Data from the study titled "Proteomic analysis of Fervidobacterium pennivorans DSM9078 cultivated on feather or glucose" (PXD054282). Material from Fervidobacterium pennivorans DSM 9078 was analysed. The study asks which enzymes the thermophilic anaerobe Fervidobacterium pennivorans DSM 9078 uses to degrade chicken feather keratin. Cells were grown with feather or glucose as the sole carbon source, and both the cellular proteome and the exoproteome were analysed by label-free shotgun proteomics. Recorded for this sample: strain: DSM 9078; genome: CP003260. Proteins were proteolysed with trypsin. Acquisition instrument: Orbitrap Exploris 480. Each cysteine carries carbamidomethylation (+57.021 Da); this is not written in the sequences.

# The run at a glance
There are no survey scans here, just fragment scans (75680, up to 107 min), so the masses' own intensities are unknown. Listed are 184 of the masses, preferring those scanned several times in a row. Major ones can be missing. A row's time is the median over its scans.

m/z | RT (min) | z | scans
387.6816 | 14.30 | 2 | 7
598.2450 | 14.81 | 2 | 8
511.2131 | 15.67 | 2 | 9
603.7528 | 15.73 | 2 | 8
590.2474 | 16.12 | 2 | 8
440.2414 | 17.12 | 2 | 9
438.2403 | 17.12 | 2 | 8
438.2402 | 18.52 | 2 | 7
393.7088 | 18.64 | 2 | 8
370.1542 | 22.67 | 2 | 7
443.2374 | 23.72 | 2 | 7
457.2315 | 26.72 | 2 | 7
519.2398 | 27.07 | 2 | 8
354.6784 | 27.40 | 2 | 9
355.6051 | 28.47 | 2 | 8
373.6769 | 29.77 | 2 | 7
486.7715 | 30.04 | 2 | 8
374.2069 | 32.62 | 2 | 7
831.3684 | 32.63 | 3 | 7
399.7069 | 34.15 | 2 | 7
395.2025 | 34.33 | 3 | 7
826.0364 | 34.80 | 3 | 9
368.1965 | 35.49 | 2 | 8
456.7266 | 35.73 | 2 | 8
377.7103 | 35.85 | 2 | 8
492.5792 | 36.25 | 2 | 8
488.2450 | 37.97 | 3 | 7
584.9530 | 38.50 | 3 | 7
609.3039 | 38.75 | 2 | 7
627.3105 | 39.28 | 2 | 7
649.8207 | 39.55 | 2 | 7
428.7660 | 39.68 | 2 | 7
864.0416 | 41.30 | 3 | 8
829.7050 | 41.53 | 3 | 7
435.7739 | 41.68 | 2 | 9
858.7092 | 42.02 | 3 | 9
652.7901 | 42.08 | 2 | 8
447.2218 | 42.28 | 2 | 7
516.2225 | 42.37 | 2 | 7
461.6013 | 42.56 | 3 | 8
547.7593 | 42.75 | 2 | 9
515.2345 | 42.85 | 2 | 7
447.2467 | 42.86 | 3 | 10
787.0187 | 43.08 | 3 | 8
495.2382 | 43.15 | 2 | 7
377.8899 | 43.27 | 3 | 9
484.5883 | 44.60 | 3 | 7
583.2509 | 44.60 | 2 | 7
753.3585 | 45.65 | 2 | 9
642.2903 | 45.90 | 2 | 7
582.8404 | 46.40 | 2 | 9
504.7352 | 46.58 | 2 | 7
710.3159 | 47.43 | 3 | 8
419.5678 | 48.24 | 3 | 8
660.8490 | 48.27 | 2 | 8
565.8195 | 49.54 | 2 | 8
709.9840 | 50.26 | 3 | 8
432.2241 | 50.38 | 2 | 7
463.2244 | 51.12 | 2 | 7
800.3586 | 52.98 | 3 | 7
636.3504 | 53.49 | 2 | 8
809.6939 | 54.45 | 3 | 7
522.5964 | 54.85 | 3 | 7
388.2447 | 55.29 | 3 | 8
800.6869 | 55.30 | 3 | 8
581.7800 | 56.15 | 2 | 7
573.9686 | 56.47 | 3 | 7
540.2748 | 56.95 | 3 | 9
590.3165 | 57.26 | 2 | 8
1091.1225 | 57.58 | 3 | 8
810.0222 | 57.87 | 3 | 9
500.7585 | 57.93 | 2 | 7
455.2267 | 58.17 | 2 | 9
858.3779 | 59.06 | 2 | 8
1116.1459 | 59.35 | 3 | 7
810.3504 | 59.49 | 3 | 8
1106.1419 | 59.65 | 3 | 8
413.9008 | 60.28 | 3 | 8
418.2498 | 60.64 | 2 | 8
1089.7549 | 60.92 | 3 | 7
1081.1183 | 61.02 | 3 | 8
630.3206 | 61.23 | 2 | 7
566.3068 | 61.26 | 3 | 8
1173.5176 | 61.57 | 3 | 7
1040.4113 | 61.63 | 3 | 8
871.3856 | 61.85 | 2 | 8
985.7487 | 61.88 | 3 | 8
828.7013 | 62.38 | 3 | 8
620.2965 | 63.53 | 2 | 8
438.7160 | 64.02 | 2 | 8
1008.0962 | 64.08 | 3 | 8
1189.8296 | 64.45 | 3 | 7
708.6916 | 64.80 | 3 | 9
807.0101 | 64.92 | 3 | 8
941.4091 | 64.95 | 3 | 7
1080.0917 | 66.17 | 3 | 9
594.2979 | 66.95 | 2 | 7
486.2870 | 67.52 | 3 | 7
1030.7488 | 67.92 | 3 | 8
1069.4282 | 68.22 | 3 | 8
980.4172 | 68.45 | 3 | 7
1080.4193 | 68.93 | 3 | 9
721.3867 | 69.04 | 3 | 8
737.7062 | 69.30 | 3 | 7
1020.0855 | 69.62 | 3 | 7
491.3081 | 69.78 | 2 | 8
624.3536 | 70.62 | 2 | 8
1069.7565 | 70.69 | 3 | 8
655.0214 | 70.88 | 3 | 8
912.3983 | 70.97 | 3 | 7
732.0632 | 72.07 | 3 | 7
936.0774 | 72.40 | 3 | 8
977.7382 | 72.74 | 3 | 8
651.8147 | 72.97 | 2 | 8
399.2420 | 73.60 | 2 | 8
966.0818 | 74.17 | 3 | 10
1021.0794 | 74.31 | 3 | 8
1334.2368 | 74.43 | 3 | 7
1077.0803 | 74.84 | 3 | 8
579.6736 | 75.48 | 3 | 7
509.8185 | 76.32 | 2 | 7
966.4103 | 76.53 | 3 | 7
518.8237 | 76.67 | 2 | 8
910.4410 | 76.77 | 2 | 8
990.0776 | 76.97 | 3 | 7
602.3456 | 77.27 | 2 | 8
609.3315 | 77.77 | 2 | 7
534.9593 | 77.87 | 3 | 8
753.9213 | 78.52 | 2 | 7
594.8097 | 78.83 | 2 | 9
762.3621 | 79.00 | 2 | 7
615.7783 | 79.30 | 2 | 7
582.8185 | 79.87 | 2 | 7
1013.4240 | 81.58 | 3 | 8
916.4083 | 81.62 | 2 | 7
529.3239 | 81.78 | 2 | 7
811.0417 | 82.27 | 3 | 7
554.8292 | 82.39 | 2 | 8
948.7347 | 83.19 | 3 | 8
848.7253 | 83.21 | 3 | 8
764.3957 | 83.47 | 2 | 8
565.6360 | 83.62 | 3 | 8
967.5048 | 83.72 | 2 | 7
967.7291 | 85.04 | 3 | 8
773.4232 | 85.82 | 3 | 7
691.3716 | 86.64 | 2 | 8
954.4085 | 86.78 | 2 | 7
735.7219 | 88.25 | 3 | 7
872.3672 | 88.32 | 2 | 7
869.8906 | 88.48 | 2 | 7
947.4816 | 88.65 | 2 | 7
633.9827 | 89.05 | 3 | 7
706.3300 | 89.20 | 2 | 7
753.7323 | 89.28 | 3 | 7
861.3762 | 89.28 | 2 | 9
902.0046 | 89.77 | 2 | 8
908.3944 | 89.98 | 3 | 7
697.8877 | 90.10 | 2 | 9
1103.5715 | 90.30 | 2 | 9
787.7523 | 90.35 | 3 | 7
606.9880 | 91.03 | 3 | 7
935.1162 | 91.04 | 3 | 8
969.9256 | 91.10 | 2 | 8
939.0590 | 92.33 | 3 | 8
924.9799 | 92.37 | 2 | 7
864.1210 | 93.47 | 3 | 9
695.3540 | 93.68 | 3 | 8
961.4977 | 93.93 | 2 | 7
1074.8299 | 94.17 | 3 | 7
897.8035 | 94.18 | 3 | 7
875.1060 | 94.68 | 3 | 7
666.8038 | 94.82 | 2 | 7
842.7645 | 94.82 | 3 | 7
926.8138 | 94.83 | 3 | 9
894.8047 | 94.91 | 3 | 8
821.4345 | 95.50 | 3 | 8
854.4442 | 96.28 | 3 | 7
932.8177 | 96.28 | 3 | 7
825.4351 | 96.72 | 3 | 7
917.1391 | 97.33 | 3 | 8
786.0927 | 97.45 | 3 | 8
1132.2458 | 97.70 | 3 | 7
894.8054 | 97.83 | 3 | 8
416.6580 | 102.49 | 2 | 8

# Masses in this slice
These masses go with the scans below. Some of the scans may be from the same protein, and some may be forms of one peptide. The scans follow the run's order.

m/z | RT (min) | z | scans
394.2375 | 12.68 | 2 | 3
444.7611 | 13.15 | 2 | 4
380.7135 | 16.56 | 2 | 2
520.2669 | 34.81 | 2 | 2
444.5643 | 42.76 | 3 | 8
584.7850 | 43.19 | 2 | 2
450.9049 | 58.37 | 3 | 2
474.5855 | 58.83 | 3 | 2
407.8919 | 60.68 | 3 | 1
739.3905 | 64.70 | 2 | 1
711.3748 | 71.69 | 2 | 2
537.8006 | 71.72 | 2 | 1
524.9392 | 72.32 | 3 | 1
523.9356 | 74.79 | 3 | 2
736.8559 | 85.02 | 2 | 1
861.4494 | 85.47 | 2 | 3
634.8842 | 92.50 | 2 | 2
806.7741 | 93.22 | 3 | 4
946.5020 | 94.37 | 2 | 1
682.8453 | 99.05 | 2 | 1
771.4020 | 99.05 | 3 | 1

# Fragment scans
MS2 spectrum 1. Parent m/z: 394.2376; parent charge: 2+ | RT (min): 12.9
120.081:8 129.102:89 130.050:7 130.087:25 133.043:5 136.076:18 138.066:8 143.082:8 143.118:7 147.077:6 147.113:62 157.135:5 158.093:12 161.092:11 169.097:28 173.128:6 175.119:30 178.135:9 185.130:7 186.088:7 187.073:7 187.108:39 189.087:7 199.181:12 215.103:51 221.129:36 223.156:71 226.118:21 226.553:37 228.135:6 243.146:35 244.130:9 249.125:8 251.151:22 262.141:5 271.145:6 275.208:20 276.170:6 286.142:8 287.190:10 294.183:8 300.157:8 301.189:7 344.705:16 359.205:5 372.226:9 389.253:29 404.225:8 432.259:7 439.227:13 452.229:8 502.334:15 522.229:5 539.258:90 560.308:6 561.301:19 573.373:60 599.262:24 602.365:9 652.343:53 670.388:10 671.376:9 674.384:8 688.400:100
Fragment matches:
ion	m/z
y1	147.113
y2	275.208
y3	389.253
y4	502.334
y5	573.373
y5²⁺	287.190
y6	688.400
y6²⁺	344.705
b2	215.103
b3	286.142
y1-H2O	129.102
y1-NH3	130.087
y3-NH3	372.226
y6-H2O	670.388
y6-NH3	671.376
a2	187.108
int(DAI)	300.157
Rank 1: VDAINKK (confidence 0.99)
Protein: ABC-type dipeptide transport system, periplasmic component (Ferpe_1837, H9UEE5)

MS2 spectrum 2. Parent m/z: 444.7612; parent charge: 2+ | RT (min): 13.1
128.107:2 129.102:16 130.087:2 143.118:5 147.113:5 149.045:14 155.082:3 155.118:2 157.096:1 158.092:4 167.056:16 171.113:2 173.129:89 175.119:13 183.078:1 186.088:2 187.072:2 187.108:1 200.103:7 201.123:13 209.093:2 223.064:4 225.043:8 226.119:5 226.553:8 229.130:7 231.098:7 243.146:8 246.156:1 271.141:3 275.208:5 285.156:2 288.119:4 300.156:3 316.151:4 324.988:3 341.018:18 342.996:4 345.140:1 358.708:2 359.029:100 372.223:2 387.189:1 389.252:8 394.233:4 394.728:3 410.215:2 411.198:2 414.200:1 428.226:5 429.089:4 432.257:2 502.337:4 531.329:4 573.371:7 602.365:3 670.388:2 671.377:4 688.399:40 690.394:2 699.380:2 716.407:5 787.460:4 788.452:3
Compared with scan 1, this peptide measures about 101.05 Da heavier. The peaks in common include that scan's y1, y2, y3, y4, y5 and y6. Moved by the same mass: scan 1's b2 to 316.151 (b3 here), b3 to 387.189 (b4 here).
Fragment matches:
ion	m/z
y1	147.113
y2	275.208
y3	389.252
y4	502.337
y5	573.371
y6	688.399
y7	787.460
y7²⁺	394.233
b2	201.123
b3	316.151
b4	387.189
y1-H2O	129.102
y1-NH3	130.087
y3-NH3	372.223
y6-H2O	670.388
y6-NH3	671.377
a2	173.129
int(DAI)	300.156
int(DAIN)	414.200
Rank 1: TVDAINKK (confidence 0.99)
Protein: ABC-type dipeptide transport system, periplasmic component (Ferpe_1837, H9UEE5)

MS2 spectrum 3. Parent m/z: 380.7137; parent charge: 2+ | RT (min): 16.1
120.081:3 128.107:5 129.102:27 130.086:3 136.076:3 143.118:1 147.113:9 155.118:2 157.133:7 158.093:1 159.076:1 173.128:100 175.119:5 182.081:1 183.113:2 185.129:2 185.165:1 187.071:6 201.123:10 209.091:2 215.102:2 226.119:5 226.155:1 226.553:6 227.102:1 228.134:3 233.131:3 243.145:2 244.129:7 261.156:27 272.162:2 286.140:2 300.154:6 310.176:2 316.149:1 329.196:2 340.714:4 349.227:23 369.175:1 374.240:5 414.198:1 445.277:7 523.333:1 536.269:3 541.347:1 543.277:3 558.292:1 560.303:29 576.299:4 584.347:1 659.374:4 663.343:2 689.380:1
Compared with scan 2, this peptide measures about 128.09 Da lighter. Shared peaks include that scan's b2, b3 and y1. Moved by the same mass: that scan's y3 to 261.156 (y2 here), y4 to 374.240 (y3 here), y5 to 445.277 (y4 here), y6 to 560.303 (y5 here), y7 to 659.374 (y6 here).
Fragment matches:
ion	m/z
y1	147.113
y2	261.156
y3	374.240
y4	445.277
y5	560.303
y6	659.374
b2	201.123
b3	316.149
y1-H2O	129.102
y1-NH3	130.086
y2-H2O	243.145
y2-NH3	244.129
y5-NH3	543.277
b2-H2O	183.113
b4-H2O	369.175
a2	173.128
int(AI-CO)	157.133
int(DA-CO)	159.076
int(AI)	185.129
int(DA)	187.071
int(VD)	215.102
int(IN)	228.134
int(VDA)	286.140
int(DAI)	300.154
int(DAIN)	414.198
Rank 1: TVDAINK (confidence 0.99)
Protein: ABC-type dipeptide transport system, periplasmic component (Ferpe_1837, H9UEE5)

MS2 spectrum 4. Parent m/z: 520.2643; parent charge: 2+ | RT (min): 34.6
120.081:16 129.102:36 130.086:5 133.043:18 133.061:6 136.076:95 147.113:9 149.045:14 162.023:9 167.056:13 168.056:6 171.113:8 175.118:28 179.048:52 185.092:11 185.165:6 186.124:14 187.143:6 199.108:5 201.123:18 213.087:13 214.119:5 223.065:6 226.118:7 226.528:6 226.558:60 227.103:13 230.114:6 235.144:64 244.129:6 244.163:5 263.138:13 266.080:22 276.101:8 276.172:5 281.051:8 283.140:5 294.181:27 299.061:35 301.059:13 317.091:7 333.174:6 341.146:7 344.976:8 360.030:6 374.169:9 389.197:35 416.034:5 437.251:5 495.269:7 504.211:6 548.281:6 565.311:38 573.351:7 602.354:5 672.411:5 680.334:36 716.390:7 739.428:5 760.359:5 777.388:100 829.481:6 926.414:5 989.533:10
Fragment matches:
ion	m/z
y1	175.118
y3	437.251
y4	565.311
y5	680.334
y6	777.388
y6²⁺	389.197
b2	263.138
y4-NH3	548.281
y6-NH3	760.359
a2	235.144
int(PD-CO)	185.092
int(PD)	213.087
int(PDQ)	341.146
int(PDQY)	504.211
imm(Y)	136.076
Rank 1: YVPDQYVR (confidence 0.99)
Protein: ABC-type dipeptide transport system, periplasmic component (Ferpe_1837, H9UEE5)

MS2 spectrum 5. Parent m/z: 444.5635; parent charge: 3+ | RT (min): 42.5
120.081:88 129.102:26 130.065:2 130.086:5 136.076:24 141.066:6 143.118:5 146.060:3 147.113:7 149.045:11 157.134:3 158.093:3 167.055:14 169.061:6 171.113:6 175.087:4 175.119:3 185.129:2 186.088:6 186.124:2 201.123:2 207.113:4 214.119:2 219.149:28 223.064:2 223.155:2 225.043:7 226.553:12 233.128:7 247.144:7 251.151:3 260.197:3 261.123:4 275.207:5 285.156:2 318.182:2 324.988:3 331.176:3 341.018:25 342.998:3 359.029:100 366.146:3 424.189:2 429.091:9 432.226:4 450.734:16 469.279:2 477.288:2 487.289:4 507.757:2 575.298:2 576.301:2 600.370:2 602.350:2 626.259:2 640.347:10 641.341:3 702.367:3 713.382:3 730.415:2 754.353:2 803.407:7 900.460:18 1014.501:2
Fragment matches:
ion	m/z
y1	147.113
y2	275.207
y3	477.288
y4	640.347
y5	803.407
y6	900.460
y6²⁺	450.734
y7	1014.501
y7²⁺	507.757
b2	247.144
b3	318.182
b4	432.226
y1-H2O	129.102
y1-NH3	130.086
a2	219.149
int(VA-CO)	143.118
int(AN-CO)	158.093
int(VA)	171.113
int(AN)	186.088
int(PY-CO)	233.128
int(PY)	261.123
int(VAN)	285.156
int(W[+15.9949]K)	331.176
int(YW[+15.9949])	366.146
int(PYY)	424.189
int(PYYW[+15.9949])	626.259
int(PYYW[+15.9949]K)	754.353
imm(F)	120.081
imm(Y)	136.076
Rank 1: FVANPYYW[+15.9949]KK (confidence 0.90)
Protein: ABC-type dipeptide transport system, periplasmic component (Ferpe_1837, H9UEE5)

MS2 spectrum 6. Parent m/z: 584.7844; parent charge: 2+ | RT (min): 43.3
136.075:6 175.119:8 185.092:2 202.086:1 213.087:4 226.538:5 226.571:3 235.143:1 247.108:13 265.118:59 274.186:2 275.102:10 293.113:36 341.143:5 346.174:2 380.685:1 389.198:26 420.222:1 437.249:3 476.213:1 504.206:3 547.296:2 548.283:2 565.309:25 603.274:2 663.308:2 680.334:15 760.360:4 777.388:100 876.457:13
Compared with scan 4, the neutral mass is about 129.04 Da heavier. Recurring here: that scan's y1, y3, y4, y5, y6 and y6²⁺.
Fragment matches:
ion	m/z
y1	175.119
y2	274.186
y3	437.249
y4	565.309
y5	680.334
y6	777.388
y6²⁺	389.198
y7	876.457
b2	293.113
y3-NH3	420.222
y4-H2O	547.296
y4-NH3	548.283
y5-NH3	663.308
y6-NH3	760.360
y6-NH3²⁺	380.685
b2-H2O	275.102
a2	265.118
int(PD-CO)	185.092
int(PD)	213.087
int(PDQ)	341.143
int(PDQY)	504.206
int(PDQYV)	603.274
imm(Y)	136.075
Rank 1: EYVPDQYVR (confidence 0.99)
Protein: ABC-type dipeptide transport system, periplasmic component (Ferpe_1837, H9UEE5)

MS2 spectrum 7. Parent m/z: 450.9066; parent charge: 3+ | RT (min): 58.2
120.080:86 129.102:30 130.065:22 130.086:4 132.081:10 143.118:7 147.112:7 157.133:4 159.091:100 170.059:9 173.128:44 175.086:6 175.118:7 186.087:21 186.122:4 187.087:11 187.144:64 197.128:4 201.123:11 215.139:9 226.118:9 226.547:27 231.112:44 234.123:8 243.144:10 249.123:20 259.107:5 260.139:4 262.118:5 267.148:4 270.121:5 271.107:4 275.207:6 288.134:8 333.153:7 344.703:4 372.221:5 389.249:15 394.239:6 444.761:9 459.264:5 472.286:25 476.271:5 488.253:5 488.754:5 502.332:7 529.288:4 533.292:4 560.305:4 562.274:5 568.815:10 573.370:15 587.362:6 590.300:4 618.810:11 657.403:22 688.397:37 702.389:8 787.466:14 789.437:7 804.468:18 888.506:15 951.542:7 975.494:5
Against scan 2, this peptide measures about 462.19 Da heavier. Shared peaks include scan 2's y1, y2, y3, y4, y5, y6, y7 and y7²⁺.
Fragment matches:
ion	m/z
y1	147.112
y2	275.207
y3	389.249
y4	502.332
y5	573.370
y6	688.397
y6²⁺	344.703
y7	787.466
y7²⁺	394.239
y8	888.506
y8²⁺	444.761
y1-H2O	129.102
y1-NH3	130.086
y3-NH3	372.221
y9-NH3²⁺	529.288
b2-H2O	259.107
a2	249.123
imm(F)	120.080
imm(W)	159.091
Rank 1: EFWTVDAINKK (confidence 0.99)
Protein: ABC-type dipeptide transport system, periplasmic component (Ferpe_1837, H9UEE5)

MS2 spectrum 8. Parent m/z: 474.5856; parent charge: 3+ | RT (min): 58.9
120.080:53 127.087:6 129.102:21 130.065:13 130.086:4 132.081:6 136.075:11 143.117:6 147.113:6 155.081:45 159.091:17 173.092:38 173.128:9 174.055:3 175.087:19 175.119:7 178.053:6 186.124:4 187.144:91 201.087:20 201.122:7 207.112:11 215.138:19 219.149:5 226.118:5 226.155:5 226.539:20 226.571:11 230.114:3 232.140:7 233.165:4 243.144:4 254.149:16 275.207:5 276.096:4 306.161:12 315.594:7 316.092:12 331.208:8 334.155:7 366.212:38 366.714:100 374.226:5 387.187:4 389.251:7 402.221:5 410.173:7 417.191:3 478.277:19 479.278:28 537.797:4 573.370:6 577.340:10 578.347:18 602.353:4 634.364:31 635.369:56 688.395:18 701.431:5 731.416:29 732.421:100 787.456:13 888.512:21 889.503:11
Relative to scan 7, the neutral mass is about 71.04 Da heavier. Recurring here: that scan's y1, y2, y3, y5, y6, y7 and y8.
Fragment matches:
ion	m/z
y1	147.113
y2	275.207
y3	389.251
y5	573.370
y6	688.395
y7	787.456
y8	888.512
y9²⁺	537.797
b2	201.087
y1-H2O	129.102
y1-NH3	130.086
a2	173.092
imm(F)	120.080
imm(W)	159.091
Rank 1: AEFWTVDAINKK (confidence 0.99)
Protein: ABC-type dipeptide transport system, periplasmic component (Ferpe_1837, H9UEE5)

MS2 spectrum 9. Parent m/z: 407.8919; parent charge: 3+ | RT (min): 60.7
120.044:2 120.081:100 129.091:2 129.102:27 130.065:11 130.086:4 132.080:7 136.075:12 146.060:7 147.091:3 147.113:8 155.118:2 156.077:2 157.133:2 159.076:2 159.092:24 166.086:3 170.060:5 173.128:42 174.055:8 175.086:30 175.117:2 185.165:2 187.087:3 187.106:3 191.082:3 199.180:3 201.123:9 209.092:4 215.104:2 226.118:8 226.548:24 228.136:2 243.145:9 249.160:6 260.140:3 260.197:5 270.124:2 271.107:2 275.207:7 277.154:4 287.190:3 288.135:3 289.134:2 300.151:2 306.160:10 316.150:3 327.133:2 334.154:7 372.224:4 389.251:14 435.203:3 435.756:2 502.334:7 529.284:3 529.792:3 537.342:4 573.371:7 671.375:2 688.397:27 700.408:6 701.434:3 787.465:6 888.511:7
Against scan 7, this peptide measures about 129.04 Da lighter. The peaks in common include scan 7's y1, y2, y3, y4, y5, y6, y7 and y8.
Fragment matches:
ion	m/z
y1	147.113
y2	275.207
y3	389.251
y4	502.334
y5	573.371
y5²⁺	287.190
y6	688.397
y7	787.465
y8	888.511
b2	334.154
b3	435.203
y1-H2O	129.102
y1-NH3	130.086
y3-NH3	372.224
y6-NH3	671.375
y8-H2O²⁺	435.756
a2	306.160
int(TV-CO)	173.128
int(VD-CO)	187.106
int(TV)	201.123
int(VD)	215.104
int(NK)	243.145
int(WT-CO)	260.140
int(WT-H2O)	270.124
int(WT)	288.135
int(TVD)	316.150
imm(F)	120.081
imm(W)	159.092
Rank 1: FWTVDAINKK (confidence 0.99)
Protein: ABC-type dipeptide transport system, periplasmic component (Ferpe_1837, H9UEE5)

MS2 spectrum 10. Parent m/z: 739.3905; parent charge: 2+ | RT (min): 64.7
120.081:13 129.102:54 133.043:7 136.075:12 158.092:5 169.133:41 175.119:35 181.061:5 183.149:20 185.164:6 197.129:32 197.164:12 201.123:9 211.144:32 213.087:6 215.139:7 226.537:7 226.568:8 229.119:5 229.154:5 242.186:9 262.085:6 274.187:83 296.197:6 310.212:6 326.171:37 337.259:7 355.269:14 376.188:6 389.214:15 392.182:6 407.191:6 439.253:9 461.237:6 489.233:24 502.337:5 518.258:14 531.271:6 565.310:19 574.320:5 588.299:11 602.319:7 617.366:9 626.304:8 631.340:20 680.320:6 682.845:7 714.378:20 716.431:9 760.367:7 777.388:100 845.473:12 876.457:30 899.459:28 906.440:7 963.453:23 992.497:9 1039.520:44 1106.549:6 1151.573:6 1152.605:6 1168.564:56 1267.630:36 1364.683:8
Relative to scan 6, the neutral mass is about 309.21 Da heavier. The peaks in common include that scan's y1, y2, y4, y6 and y7. Moved by the same mass: that scan's b2 to 602.319 (b5 here).
Fragment matches:
ion	m/z
y1	175.119
y2	274.187
y4	565.310
y6	777.388
y7	876.457
y8	1039.520
y9	1168.564
y10	1267.630
y11	1364.683
y11²⁺	682.845
b2	211.144
b3	310.212
b4	439.253
b5	602.319
y1-NH3	158.092
y6-NH3	760.367
a2	183.149
a5	574.320
int(PV-CO)	169.133
int(PV)	197.129
int(VE-CO)	201.123
int(PD)	213.087
int(VE)	229.119
int(PVE)	326.171
int(VEY)	392.182
int(PVEY)	489.233
int(PVEYV)	588.299
imm(Y)	136.075
Rank 1: IPVEYVPDQYVR (confidence 0.99)
Protein: ABC-type dipeptide transport system, periplasmic component (Ferpe_1837, H9UEE5)

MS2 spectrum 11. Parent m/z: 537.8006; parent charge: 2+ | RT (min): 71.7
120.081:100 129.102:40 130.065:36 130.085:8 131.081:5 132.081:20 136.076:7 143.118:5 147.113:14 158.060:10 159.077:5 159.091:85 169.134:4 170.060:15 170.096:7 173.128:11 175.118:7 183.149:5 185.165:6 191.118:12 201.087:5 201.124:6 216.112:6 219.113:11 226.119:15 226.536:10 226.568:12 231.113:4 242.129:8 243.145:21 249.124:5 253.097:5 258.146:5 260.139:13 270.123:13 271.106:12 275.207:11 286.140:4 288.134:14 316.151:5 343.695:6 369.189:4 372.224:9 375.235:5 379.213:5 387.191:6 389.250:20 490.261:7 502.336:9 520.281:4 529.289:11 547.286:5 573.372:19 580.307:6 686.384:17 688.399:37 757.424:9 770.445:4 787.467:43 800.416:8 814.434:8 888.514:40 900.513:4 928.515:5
Against scan 9, the neutral mass is about 147.07 Da lighter. Shared peaks include scan 9's y1, y2, y3, y4, y5, y6, y7 and y8. Moved by the same mass: that scan's b3 to 288.134 (b2 here).
Fragment matches:
ion	m/z
y1	147.113
y2	275.207
y3	389.250
y4	502.336
y5	573.372
y6	688.399
y7	787.467
y8	888.514
b2	288.134
y1-H2O	129.102
y1-NH3	130.085
y3-NH3	372.224
y7-NH3	770.445
b2-H2O	270.123
b3-H2O	369.189
a2	260.139
precursor-NH3²⁺	529.289
int(TV-CO)	173.128
int(TV)	201.124
int(NK)	243.145
int(VDA)	286.140
int(TVD)	316.151
imm(W)	159.091
Rank 1: WTVDAINKK (confidence 0.99)
Protein: ABC-type dipeptide transport system, periplasmic component (Ferpe_1837, H9UEE5)

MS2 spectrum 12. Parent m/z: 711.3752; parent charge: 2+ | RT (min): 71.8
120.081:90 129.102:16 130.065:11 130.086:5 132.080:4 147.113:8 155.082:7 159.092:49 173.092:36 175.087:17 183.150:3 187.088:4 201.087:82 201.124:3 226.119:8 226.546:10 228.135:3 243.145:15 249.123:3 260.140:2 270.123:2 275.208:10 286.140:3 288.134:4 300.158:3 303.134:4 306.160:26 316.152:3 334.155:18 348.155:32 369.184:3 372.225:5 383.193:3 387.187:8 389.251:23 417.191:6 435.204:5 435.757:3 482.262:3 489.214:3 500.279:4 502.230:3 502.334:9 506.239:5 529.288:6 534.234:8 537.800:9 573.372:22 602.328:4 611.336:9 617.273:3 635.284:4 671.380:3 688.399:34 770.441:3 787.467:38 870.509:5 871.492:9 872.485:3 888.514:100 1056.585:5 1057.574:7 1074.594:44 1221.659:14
The same neutral mass as scan 8, in a different charge state, but 13 min later. Recurring here: scan 8's y1, y2, y3, y5, y6, y7, y8 and y9²⁺.
Fragment matches:
ion	m/z
y1	147.113
y2	275.208
y3	389.251
y4	502.334
y5	573.372
y6	688.399
y7	787.467
y8	888.514
y9	1074.594
y9²⁺	537.800
y10	1221.659
y10²⁺	611.336
b2	201.087
b3	348.155
b4	534.234
b5	635.284
y1-H2O	129.102
y1-NH3	130.086
y3-NH3	372.225
y7-NH3	770.441
y8-H2O	870.509
y8-NH3	871.492
y8-H2O²⁺	435.757
y9-H2O	1056.585
y9-NH3	1057.574
y9-NH3²⁺	529.288
y10-H2O²⁺	602.328
b5-H2O	617.273
a2	173.092
a4	506.239
int(TV)	201.124
int(IN)	228.135
int(NK)	243.145
int(WT-CO)	260.140
int(WT-H2O)	270.123
int(VDA)	286.140
int(WT)	288.134
int(DAI)	300.158
int(FW-CO)	306.160
int(TVD)	316.152
int(FW)	334.155
int(TVDA)	387.187
int(FWT-H2O)	417.191
int(FWT)	435.204
int(WTVD)	502.230
imm(F)	120.081
imm(W)	159.092
Rank 1: AEFWTVDAINKK (confidence 0.99)
Protein: ABC-type dipeptide transport system, periplasmic component (Ferpe_1837, H9UEE5)

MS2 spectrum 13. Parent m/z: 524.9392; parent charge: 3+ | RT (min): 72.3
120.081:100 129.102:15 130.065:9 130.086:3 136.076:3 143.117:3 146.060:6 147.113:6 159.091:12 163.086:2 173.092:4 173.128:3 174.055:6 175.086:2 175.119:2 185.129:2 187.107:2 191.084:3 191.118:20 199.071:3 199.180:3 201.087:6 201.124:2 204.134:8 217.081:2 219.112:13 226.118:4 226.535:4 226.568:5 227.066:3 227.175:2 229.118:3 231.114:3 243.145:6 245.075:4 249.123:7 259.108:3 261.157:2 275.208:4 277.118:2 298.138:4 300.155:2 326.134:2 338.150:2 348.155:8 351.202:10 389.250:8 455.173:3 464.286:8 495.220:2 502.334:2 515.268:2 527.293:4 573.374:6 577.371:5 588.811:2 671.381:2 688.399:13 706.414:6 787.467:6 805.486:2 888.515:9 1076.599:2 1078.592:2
Against scan 12, this peptide measures about 151.06 Da heavier. Recurring here: that scan's y1, y2, y3, y4, y5, y6, y7 and y8.
Fragment matches:
ion	m/z
y1	147.113
y2	275.208
y3	389.250
y4	502.334
y5	573.374
y6	688.399
y7	787.467
y8	888.515
y9	1078.592
b2	219.112
b3	348.155
b4	495.220
y1-H2O	129.102
y1-NH3	130.086
a2	191.118
int(AE-CO)	173.092
int(TV-CO)	173.128
int(AI)	185.129
int(AE)	201.087
int(TV)	201.124
int(NK)	243.145
int(EF-CO)	249.123
int(EF-H2O)	259.108
int(EF)	277.118
int(DAI)	300.155
int(FW[+3.9949])	338.150
imm(F)	120.081
imm(W)	159.091
Rank 1: FAEFW[+3.9949]TVDAINKK (confidence 0.90)
Protein: ABC-type dipeptide transport system, periplasmic component (Ferpe_1837, H9UEE5)

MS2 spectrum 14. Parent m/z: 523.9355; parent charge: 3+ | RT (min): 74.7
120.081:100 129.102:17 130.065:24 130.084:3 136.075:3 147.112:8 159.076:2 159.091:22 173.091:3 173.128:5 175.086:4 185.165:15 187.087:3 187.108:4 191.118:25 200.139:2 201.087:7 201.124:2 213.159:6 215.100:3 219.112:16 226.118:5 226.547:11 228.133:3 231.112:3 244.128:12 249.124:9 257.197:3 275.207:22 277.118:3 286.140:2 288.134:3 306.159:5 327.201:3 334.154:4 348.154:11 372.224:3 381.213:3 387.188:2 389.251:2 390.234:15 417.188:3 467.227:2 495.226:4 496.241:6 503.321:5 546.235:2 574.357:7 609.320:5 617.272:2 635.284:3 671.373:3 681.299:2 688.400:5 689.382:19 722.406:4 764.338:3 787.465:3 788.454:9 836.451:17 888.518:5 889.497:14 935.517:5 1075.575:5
Against scan 13, the neutral mass is about 3.01 Da lighter. The peaks in common include that scan's b2, b3, b4, y1 and y2. Shifted by that mass: scan 13's y9 to 1075.575.
Fragment matches:
ion	m/z
y1	147.112
y2	275.207
y3	390.234
y4	503.321
y5	574.357
y6	689.382
y7	788.454
y8	889.497
y9	1075.575
b2	219.112
b3	348.154
b4	495.226
b5	681.299
y1-H2O	129.102
y1-NH3	130.084
y2-H2O	257.197
y3-H2O	372.224
y3-NH3²⁺	187.108
y6-H2O	671.373
b6-H2O	764.338
a2	191.118
a4	467.227
int(AE-CO)	173.091
int(TV-CO)	173.128
int(AE)	201.087
int(TV)	201.124
int(VD)	215.100
int(N[+0.9840]K)	244.128
int(EF-CO)	249.124
int(EF)	277.118
int(VDA)	286.140
int(WT)	288.134
int(FW-CO)	306.159
int(FW)	334.154
int(TVDA)	387.188
imm(F)	120.081
imm(W)	159.091
Rank 1: FAEFWTVDAIN[+0.9840]KK (confidence 0.98)
Protein: ABC-type dipeptide transport system, periplasmic component (Ferpe_1837, H9UEE5)

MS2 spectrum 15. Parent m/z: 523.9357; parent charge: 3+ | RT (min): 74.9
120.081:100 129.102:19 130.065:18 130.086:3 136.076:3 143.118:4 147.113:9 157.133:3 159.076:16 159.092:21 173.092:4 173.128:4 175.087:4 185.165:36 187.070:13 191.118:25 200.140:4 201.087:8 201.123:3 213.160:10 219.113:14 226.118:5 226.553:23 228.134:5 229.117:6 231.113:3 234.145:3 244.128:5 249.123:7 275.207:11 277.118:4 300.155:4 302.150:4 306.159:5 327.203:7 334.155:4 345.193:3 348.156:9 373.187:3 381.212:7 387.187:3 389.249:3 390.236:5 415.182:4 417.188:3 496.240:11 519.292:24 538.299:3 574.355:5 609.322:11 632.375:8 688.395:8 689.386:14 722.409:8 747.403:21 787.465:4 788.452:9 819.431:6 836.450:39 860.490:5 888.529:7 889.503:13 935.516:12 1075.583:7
Same precursor as scan 14 and at about the same time. Recurring here: that scan's y1, y2, y3, y5, y6, y7, y8 and y9.
Fragment matches:
ion	m/z
y1	147.113
y2	275.207
y3	390.236
y5	574.355
y6	689.386
y6²⁺	345.193
y7	788.452
y8	889.503
y9	1075.583
y9²⁺	538.299
b2	219.113
b3	348.156
y1-H2O	129.102
y1-NH3	130.086
a2	191.118
int(DAI)	300.155
int(TVDA)	387.187
int(DAIN[+0.9840])	415.182
imm(F)	120.081
imm(W)	159.092
Rank 1: FAEFWTVDAIN[+0.9840]KK (confidence 0.98)
Protein: ABC-type dipeptide transport system, periplasmic component (Ferpe_1837, H9UEE5)

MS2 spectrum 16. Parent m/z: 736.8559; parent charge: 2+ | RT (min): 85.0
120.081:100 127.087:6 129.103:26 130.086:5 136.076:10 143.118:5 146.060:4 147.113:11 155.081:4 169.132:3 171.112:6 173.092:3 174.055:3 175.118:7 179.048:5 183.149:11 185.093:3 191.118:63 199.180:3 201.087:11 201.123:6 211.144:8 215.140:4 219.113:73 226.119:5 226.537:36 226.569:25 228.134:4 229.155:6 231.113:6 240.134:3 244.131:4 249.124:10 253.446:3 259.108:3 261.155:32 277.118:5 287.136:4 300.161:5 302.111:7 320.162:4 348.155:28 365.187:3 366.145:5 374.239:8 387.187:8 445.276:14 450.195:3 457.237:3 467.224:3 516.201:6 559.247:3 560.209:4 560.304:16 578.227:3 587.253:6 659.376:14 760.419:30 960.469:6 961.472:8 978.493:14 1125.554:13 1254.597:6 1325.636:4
Against scan 3, this peptide measures about 712.28 Da heavier. Recurring here: that scan's y1, y2, y3, y4, y5 and y6.
Fragment matches:
ion	m/z
y1	147.113
y2	261.155
y3	374.239
y4	445.276
y5	560.304
y6	659.376
y7	760.419
y8	978.493
y9	1125.554
y10	1254.597
y11	1325.636
b2	219.113
b3	348.155
y1-H2O	129.103
y1-NH3	130.086
y2-NH3	244.131
y8-H2O	960.469
a2	191.118
a3	320.162
int(AE-CO)	173.092
int(AE)	201.087
int(TV)	201.123
int(IN)	228.134
int(EF-CO)	249.124
int(EF-H2O)	259.108
int(EF)	277.118
int(FW[+31.9898])	366.145
int(TVDA)	387.187
imm(F)	120.081
Rank 1: FAEFW[+31.9898]TVDAINK (confidence 0.90)
Protein: ABC-type dipeptide transport system, periplasmic component (Ferpe_1837, H9UEE5)

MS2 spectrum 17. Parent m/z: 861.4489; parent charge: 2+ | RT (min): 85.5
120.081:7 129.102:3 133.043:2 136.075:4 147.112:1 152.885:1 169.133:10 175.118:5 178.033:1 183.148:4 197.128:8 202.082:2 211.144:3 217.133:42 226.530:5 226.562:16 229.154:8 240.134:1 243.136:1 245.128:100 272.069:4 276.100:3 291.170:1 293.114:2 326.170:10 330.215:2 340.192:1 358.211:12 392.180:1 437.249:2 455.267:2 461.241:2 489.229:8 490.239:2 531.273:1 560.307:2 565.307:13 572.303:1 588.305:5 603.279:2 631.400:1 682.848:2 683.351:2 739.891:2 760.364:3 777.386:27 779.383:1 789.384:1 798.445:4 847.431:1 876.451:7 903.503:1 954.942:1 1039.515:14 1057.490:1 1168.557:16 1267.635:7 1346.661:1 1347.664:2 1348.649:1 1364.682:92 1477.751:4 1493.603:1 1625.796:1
Against scan 10, this peptide measures about 244.12 Da heavier. Shared peaks include scan 10's y4, y6, y7, y8, y9, y10, y11 and y11²⁺. Moved by the same mass: that scan's b2 to 455.267 (b4 here).
Fragment matches:
ion	m/z
y1	175.118
y3	437.249
y4	565.307
y6	777.386
y7	876.451
y8	1039.515
y9	1168.557
y10	1267.635
y11	1364.682
y11²⁺	682.848
y12	1477.751
b2	245.128
b3	358.211
b4	455.267
y6-NH3	760.364
y11-H2O	1346.661
y11-NH3	1347.664
a2	217.133
a3	330.215
int(PV-CO)	169.133
int(IP-CO)	183.148
int(PV)	197.128
int(IP)	211.144
int(EY)	293.114
int(PVE)	326.170
int(VEY)	392.180
int(PVEYV)	588.305
int(PDQYV)	603.279
imm(F)	120.081
imm(Y)	136.075
y11²⁺ 13C	683.351
Rank 1: PFIPVEYVPDQYVR (confidence 0.99)
Protein: ABC-type dipeptide transport system, periplasmic component (Ferpe_1837, H9UEE5)

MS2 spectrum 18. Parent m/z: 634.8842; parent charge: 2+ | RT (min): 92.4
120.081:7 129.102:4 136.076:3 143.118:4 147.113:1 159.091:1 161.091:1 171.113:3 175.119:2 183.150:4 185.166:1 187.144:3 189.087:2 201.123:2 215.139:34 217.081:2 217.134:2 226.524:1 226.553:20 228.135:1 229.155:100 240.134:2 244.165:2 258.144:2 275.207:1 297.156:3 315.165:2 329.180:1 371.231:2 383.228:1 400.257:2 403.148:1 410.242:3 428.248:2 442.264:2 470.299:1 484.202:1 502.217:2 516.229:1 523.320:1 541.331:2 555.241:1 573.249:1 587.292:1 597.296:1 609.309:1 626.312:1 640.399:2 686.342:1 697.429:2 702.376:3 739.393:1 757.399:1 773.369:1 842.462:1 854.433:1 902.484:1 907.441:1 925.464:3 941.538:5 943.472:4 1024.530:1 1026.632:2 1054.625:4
Fragment matches:
ion	m/z
y2	215.139
b2	258.144
b3	371.231
b4	470.299
b6	640.399
b7	697.429
b9	941.538
b10	1054.625
b2-H2O	240.134
a10	1026.632
int(GLG)	228.135
imm(F)	120.081
Rank 1: KEIVGLGPFIPV (confidence 0.99)
Protein: ABC-type dipeptide transport system, periplasmic component (Ferpe_1837, H9UEE5)

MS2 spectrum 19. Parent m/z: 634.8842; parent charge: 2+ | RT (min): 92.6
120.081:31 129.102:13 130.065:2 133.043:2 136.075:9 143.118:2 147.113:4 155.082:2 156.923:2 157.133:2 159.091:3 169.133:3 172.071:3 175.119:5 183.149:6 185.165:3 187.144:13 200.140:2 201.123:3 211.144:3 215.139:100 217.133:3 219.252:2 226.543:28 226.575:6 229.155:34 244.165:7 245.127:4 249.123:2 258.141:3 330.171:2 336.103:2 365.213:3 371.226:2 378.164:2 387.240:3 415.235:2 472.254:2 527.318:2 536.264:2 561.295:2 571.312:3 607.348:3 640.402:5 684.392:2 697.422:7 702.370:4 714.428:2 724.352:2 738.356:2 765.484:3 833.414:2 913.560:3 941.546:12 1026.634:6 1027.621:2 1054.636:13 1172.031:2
Same precursor as scan 18 and at about the same time. Shared peaks include scan 18's b2, b3, b6, b7, b9, b10 and y2.
Fragment matches:
ion	m/z
y2	215.139
b2	258.141
b3	371.226
b5	527.318
b6	640.402
b7	697.422
b9	941.546
b10	1054.636
a10	1026.634
int(GP)	155.082
int(IP-CO)	183.149
int(IP)	211.144
int(PF-CO)	217.133
int(PF)	245.127
int(LGPF)	415.235
imm(F)	120.081
Rank 1: KEIVGLGPFIPV (confidence 0.99)
Protein: ABC-type dipeptide transport system, periplasmic component (Ferpe_1837, H9UEE5)

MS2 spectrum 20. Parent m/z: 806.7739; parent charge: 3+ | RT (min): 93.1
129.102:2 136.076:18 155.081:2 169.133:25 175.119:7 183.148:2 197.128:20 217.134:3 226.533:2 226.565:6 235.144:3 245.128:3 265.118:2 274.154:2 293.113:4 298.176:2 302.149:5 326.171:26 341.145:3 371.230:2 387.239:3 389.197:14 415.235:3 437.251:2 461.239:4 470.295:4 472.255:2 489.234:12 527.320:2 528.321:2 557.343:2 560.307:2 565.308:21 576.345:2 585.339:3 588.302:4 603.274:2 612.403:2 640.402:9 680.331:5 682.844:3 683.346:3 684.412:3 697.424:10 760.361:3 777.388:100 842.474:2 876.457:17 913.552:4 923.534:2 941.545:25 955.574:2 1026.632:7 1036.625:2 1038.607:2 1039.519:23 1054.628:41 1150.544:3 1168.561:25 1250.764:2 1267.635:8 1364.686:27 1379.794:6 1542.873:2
Compared with scan 17, this peptide measures about 696.42 Da heavier. The peaks in common include that scan's y4, y6, y7, y8, y9, y10, y11 and y11²⁺. Moved by the same mass: that scan's b2 to 941.545 (b9 here), b3 to 1054.628 (b10 here).
Fragment matches:
ion	m/z
y1	175.119
y3	437.251
y4	565.308
y5	680.331
y6	777.388
y6²⁺	389.197
y7	876.457
y8	1039.519
y9	1168.561
y10	1267.635
y11	1364.686
y11²⁺	682.844
b3	371.230
b4	470.295
b5	527.320
b6	640.402
b7	697.424
b9	941.545
b10	1054.628
b11²⁺	576.345
b13	1379.794
y6-NH3	760.361
y9-H2O	1150.544
b9-H2O	923.534
b10-H2O	1036.625
a6	612.403
a9	913.552
a10	1026.632
int(GP)	155.081
int(PV-CO)	169.133
int(PV)	197.128
int(PF-CO)	217.134
int(PF)	245.128
int(EY-CO)	265.118
int(EY)	293.113
int(GPF)	302.149
int(PVE)	326.171
int(PDQ)	341.145
int(LGPF)	415.235
int(PVEY)	489.234
int(PVEYV)	588.302
int(PDQYV)	603.274
imm(Y)	136.076
y11²⁺ 13C	683.346
Rank 1: KEIVGLGPFIPVEYVPDQYVR (confidence 0.99)
Protein: ABC-type dipeptide transport system, periplasmic component (Ferpe_1837, H9UEE5)

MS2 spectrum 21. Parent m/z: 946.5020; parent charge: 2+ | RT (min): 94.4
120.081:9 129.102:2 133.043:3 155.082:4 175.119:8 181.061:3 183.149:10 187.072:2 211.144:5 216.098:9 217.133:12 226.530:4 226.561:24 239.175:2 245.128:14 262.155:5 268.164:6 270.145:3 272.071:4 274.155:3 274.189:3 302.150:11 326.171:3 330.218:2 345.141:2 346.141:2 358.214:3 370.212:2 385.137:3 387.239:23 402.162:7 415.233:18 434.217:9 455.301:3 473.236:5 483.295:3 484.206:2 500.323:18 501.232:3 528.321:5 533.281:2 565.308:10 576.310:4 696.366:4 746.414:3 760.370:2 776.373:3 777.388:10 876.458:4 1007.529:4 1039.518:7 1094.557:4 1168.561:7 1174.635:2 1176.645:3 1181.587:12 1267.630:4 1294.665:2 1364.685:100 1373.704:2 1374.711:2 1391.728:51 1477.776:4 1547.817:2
Compared with scan 17, the neutral mass is about 170.11 Da heavier. The peaks in common include that scan's y4, y6, y7, y8, y9, y10, y11 and y12. Moved by the same mass: that scan's b2 to 415.233 (b4 here), b3 to 528.321 (b5 here).
Fragment matches:
ion	m/z
y1	175.119
y2	274.189
y4	565.308
y6	777.388
y7	876.458
y8	1039.518
y9	1168.561
y10	1267.630
y11	1364.685
y12	1477.776
b3	268.164
b4	415.233
b5	528.321
y6-NH3	760.370
a4	387.239
a5	500.323
int(GPF)	302.150
int(PVE)	326.171
int(PFI)	358.214
imm(F)	120.081
Rank 1: LGPFIPVEYVPDQYVR (confidence 0.99)
Protein: ABC-type dipeptide transport system, periplasmic component (Ferpe_1837, H9UEE5)

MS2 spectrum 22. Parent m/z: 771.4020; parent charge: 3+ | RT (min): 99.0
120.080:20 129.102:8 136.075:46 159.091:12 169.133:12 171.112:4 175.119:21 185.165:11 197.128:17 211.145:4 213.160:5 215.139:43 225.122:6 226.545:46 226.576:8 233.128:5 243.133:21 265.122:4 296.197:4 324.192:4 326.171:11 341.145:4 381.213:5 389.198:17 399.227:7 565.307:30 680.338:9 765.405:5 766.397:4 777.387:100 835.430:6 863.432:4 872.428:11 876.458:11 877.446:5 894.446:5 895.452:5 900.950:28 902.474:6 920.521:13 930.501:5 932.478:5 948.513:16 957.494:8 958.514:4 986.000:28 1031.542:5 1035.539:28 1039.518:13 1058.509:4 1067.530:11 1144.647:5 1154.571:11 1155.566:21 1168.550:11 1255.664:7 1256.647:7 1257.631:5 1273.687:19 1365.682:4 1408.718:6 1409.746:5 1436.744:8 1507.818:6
Fragment matches: no ion series assigned
Rank 1: no confident match

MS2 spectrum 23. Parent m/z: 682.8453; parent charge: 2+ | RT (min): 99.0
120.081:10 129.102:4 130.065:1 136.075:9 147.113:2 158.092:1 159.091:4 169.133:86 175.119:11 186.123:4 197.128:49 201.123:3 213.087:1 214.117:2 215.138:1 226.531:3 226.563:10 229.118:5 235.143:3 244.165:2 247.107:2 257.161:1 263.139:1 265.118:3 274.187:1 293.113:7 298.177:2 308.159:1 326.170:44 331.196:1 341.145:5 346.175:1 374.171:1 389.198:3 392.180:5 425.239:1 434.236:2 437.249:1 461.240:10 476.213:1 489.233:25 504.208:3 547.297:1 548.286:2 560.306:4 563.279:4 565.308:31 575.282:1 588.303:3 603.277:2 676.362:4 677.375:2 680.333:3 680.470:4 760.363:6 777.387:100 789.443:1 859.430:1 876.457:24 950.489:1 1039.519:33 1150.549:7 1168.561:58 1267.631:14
Compared with scan 10, the neutral mass is about 113.09 Da lighter. Shared peaks include scan 10's y1, y2, y4, y6, y7, y8, y9 and y10. Shifted by that mass: that scan's b3 to 197.128 (b2 here), b4 to 326.170 (b3 here), b5 to 489.233 (b4 here).
Fragment matches:
ion	m/z
y1	175.119
y2	274.187
y3	437.249
y4	565.308
y5	680.333
y6	777.387
y6²⁺	389.198
y7	876.457
y8	1039.519
y9	1168.561
y10	1267.631
b2	197.128
b3	326.170
b4	489.233
b5	588.303
y1-NH3	158.092
y2-NH3	257.161
y4-H2O	547.297
y4-NH3	548.286
y6-NH3	760.363
y7-NH3	859.430
y9-H2O	1150.549
b3-H2O	308.159
a2	169.133
a3	298.177
a4	461.240
a5	560.306
int(VE-CO)	201.123
int(PD)	213.087
int(VE)	229.118
int(YV-CO)	235.143
int(YV)	263.139
int(EY-CO)	265.118
int(EY)	293.113
int(PDQ)	341.145
int(VEY-H2O)	374.171
int(VEY)	392.180
int(PDQY)	504.208
int(PDQYV)	603.277
imm(Y)	136.075
Rank 1: PVEYVPDQYVR (confidence 0.99)
Protein: ABC-type dipeptide transport system, periplasmic component (Ferpe_1837, H9UEE5)

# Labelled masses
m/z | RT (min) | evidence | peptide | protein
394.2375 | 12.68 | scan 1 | VDAINKK | ABC-type dipeptide transport system, periplasmic component (H9UEE5)
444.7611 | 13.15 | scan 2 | TVDAINKK | ABC-type dipeptide transport system, periplasmic component (H9UEE5)
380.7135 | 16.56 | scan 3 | TVDAINK | ABC-type dipeptide transport system, periplasmic component (H9UEE5)
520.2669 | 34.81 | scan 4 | YVPDQYVR | ABC-type dipeptide transport system, periplasmic component (H9UEE5)
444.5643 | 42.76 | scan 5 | FVANPYYW[+15.9949]KK | ABC-type dipeptide transport system, periplasmic component (H9UEE5)
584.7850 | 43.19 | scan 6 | EYVPDQYVR | ABC-type dipeptide transport system, periplasmic component (H9UEE5)
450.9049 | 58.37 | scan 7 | EFWTVDAINKK | ABC-type dipeptide transport system, periplasmic component (H9UEE5)
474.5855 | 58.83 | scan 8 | AEFWTVDAINKK | ABC-type dipeptide transport system, periplasmic component (H9UEE5)
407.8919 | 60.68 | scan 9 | FWTVDAINKK | ABC-type dipeptide transport system, periplasmic component (H9UEE5)
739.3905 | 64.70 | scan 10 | IPVEYVPDQYVR | ABC-type dipeptide transport system, periplasmic component (H9UEE5)
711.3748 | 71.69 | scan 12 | AEFWTVDAINKK | ABC-type dipeptide transport system, periplasmic component (H9UEE5)
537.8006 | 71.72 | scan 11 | WTVDAINKK | ABC-type dipeptide transport system, periplasmic component (H9UEE5)
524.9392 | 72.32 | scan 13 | FAEFW[+3.9949]TVDAINKK | ABC-type dipeptide transport system, periplasmic component (H9UEE5)
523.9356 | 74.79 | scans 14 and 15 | FAEFWTVDAIN[+0.9840]KK | ABC-type dipeptide transport system, periplasmic component (H9UEE5)
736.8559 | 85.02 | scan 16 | FAEFW[+31.9898]TVDAINK | ABC-type dipeptide transport system, periplasmic component (H9UEE5)
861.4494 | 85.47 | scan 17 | PFIPVEYVPDQYVR | ABC-type dipeptide transport system, periplasmic component (H9UEE5)
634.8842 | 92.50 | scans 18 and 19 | KEIVGLGPFIPV | ABC-type dipeptide transport system, periplasmic component (H9UEE5)
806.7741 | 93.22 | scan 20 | KEIVGLGPFIPVEYVPDQYVR | ABC-type dipeptide transport system, periplasmic component (H9UEE5)
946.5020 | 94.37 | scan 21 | LGPFIPVEYVPDQYVR | ABC-type dipeptide transport system, periplasmic component (H9UEE5)
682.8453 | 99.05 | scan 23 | PVEYVPDQYVR | ABC-type dipeptide transport system, periplasmic component (H9UEE5)
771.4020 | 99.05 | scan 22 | unknown | -

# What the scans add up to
- Scans 1, 2, 3, 4, 5, 6, 7, 8, 9, 10, 11, 12, 13, 14, 15, 16, 17, 18, 19, 20, 21 and 23: 18 peptides of ABC-type dipeptide transport system, periplasmic component (Ferpe_1837, H9UEE5). These scans cover residues 195-237 of its 577 residues.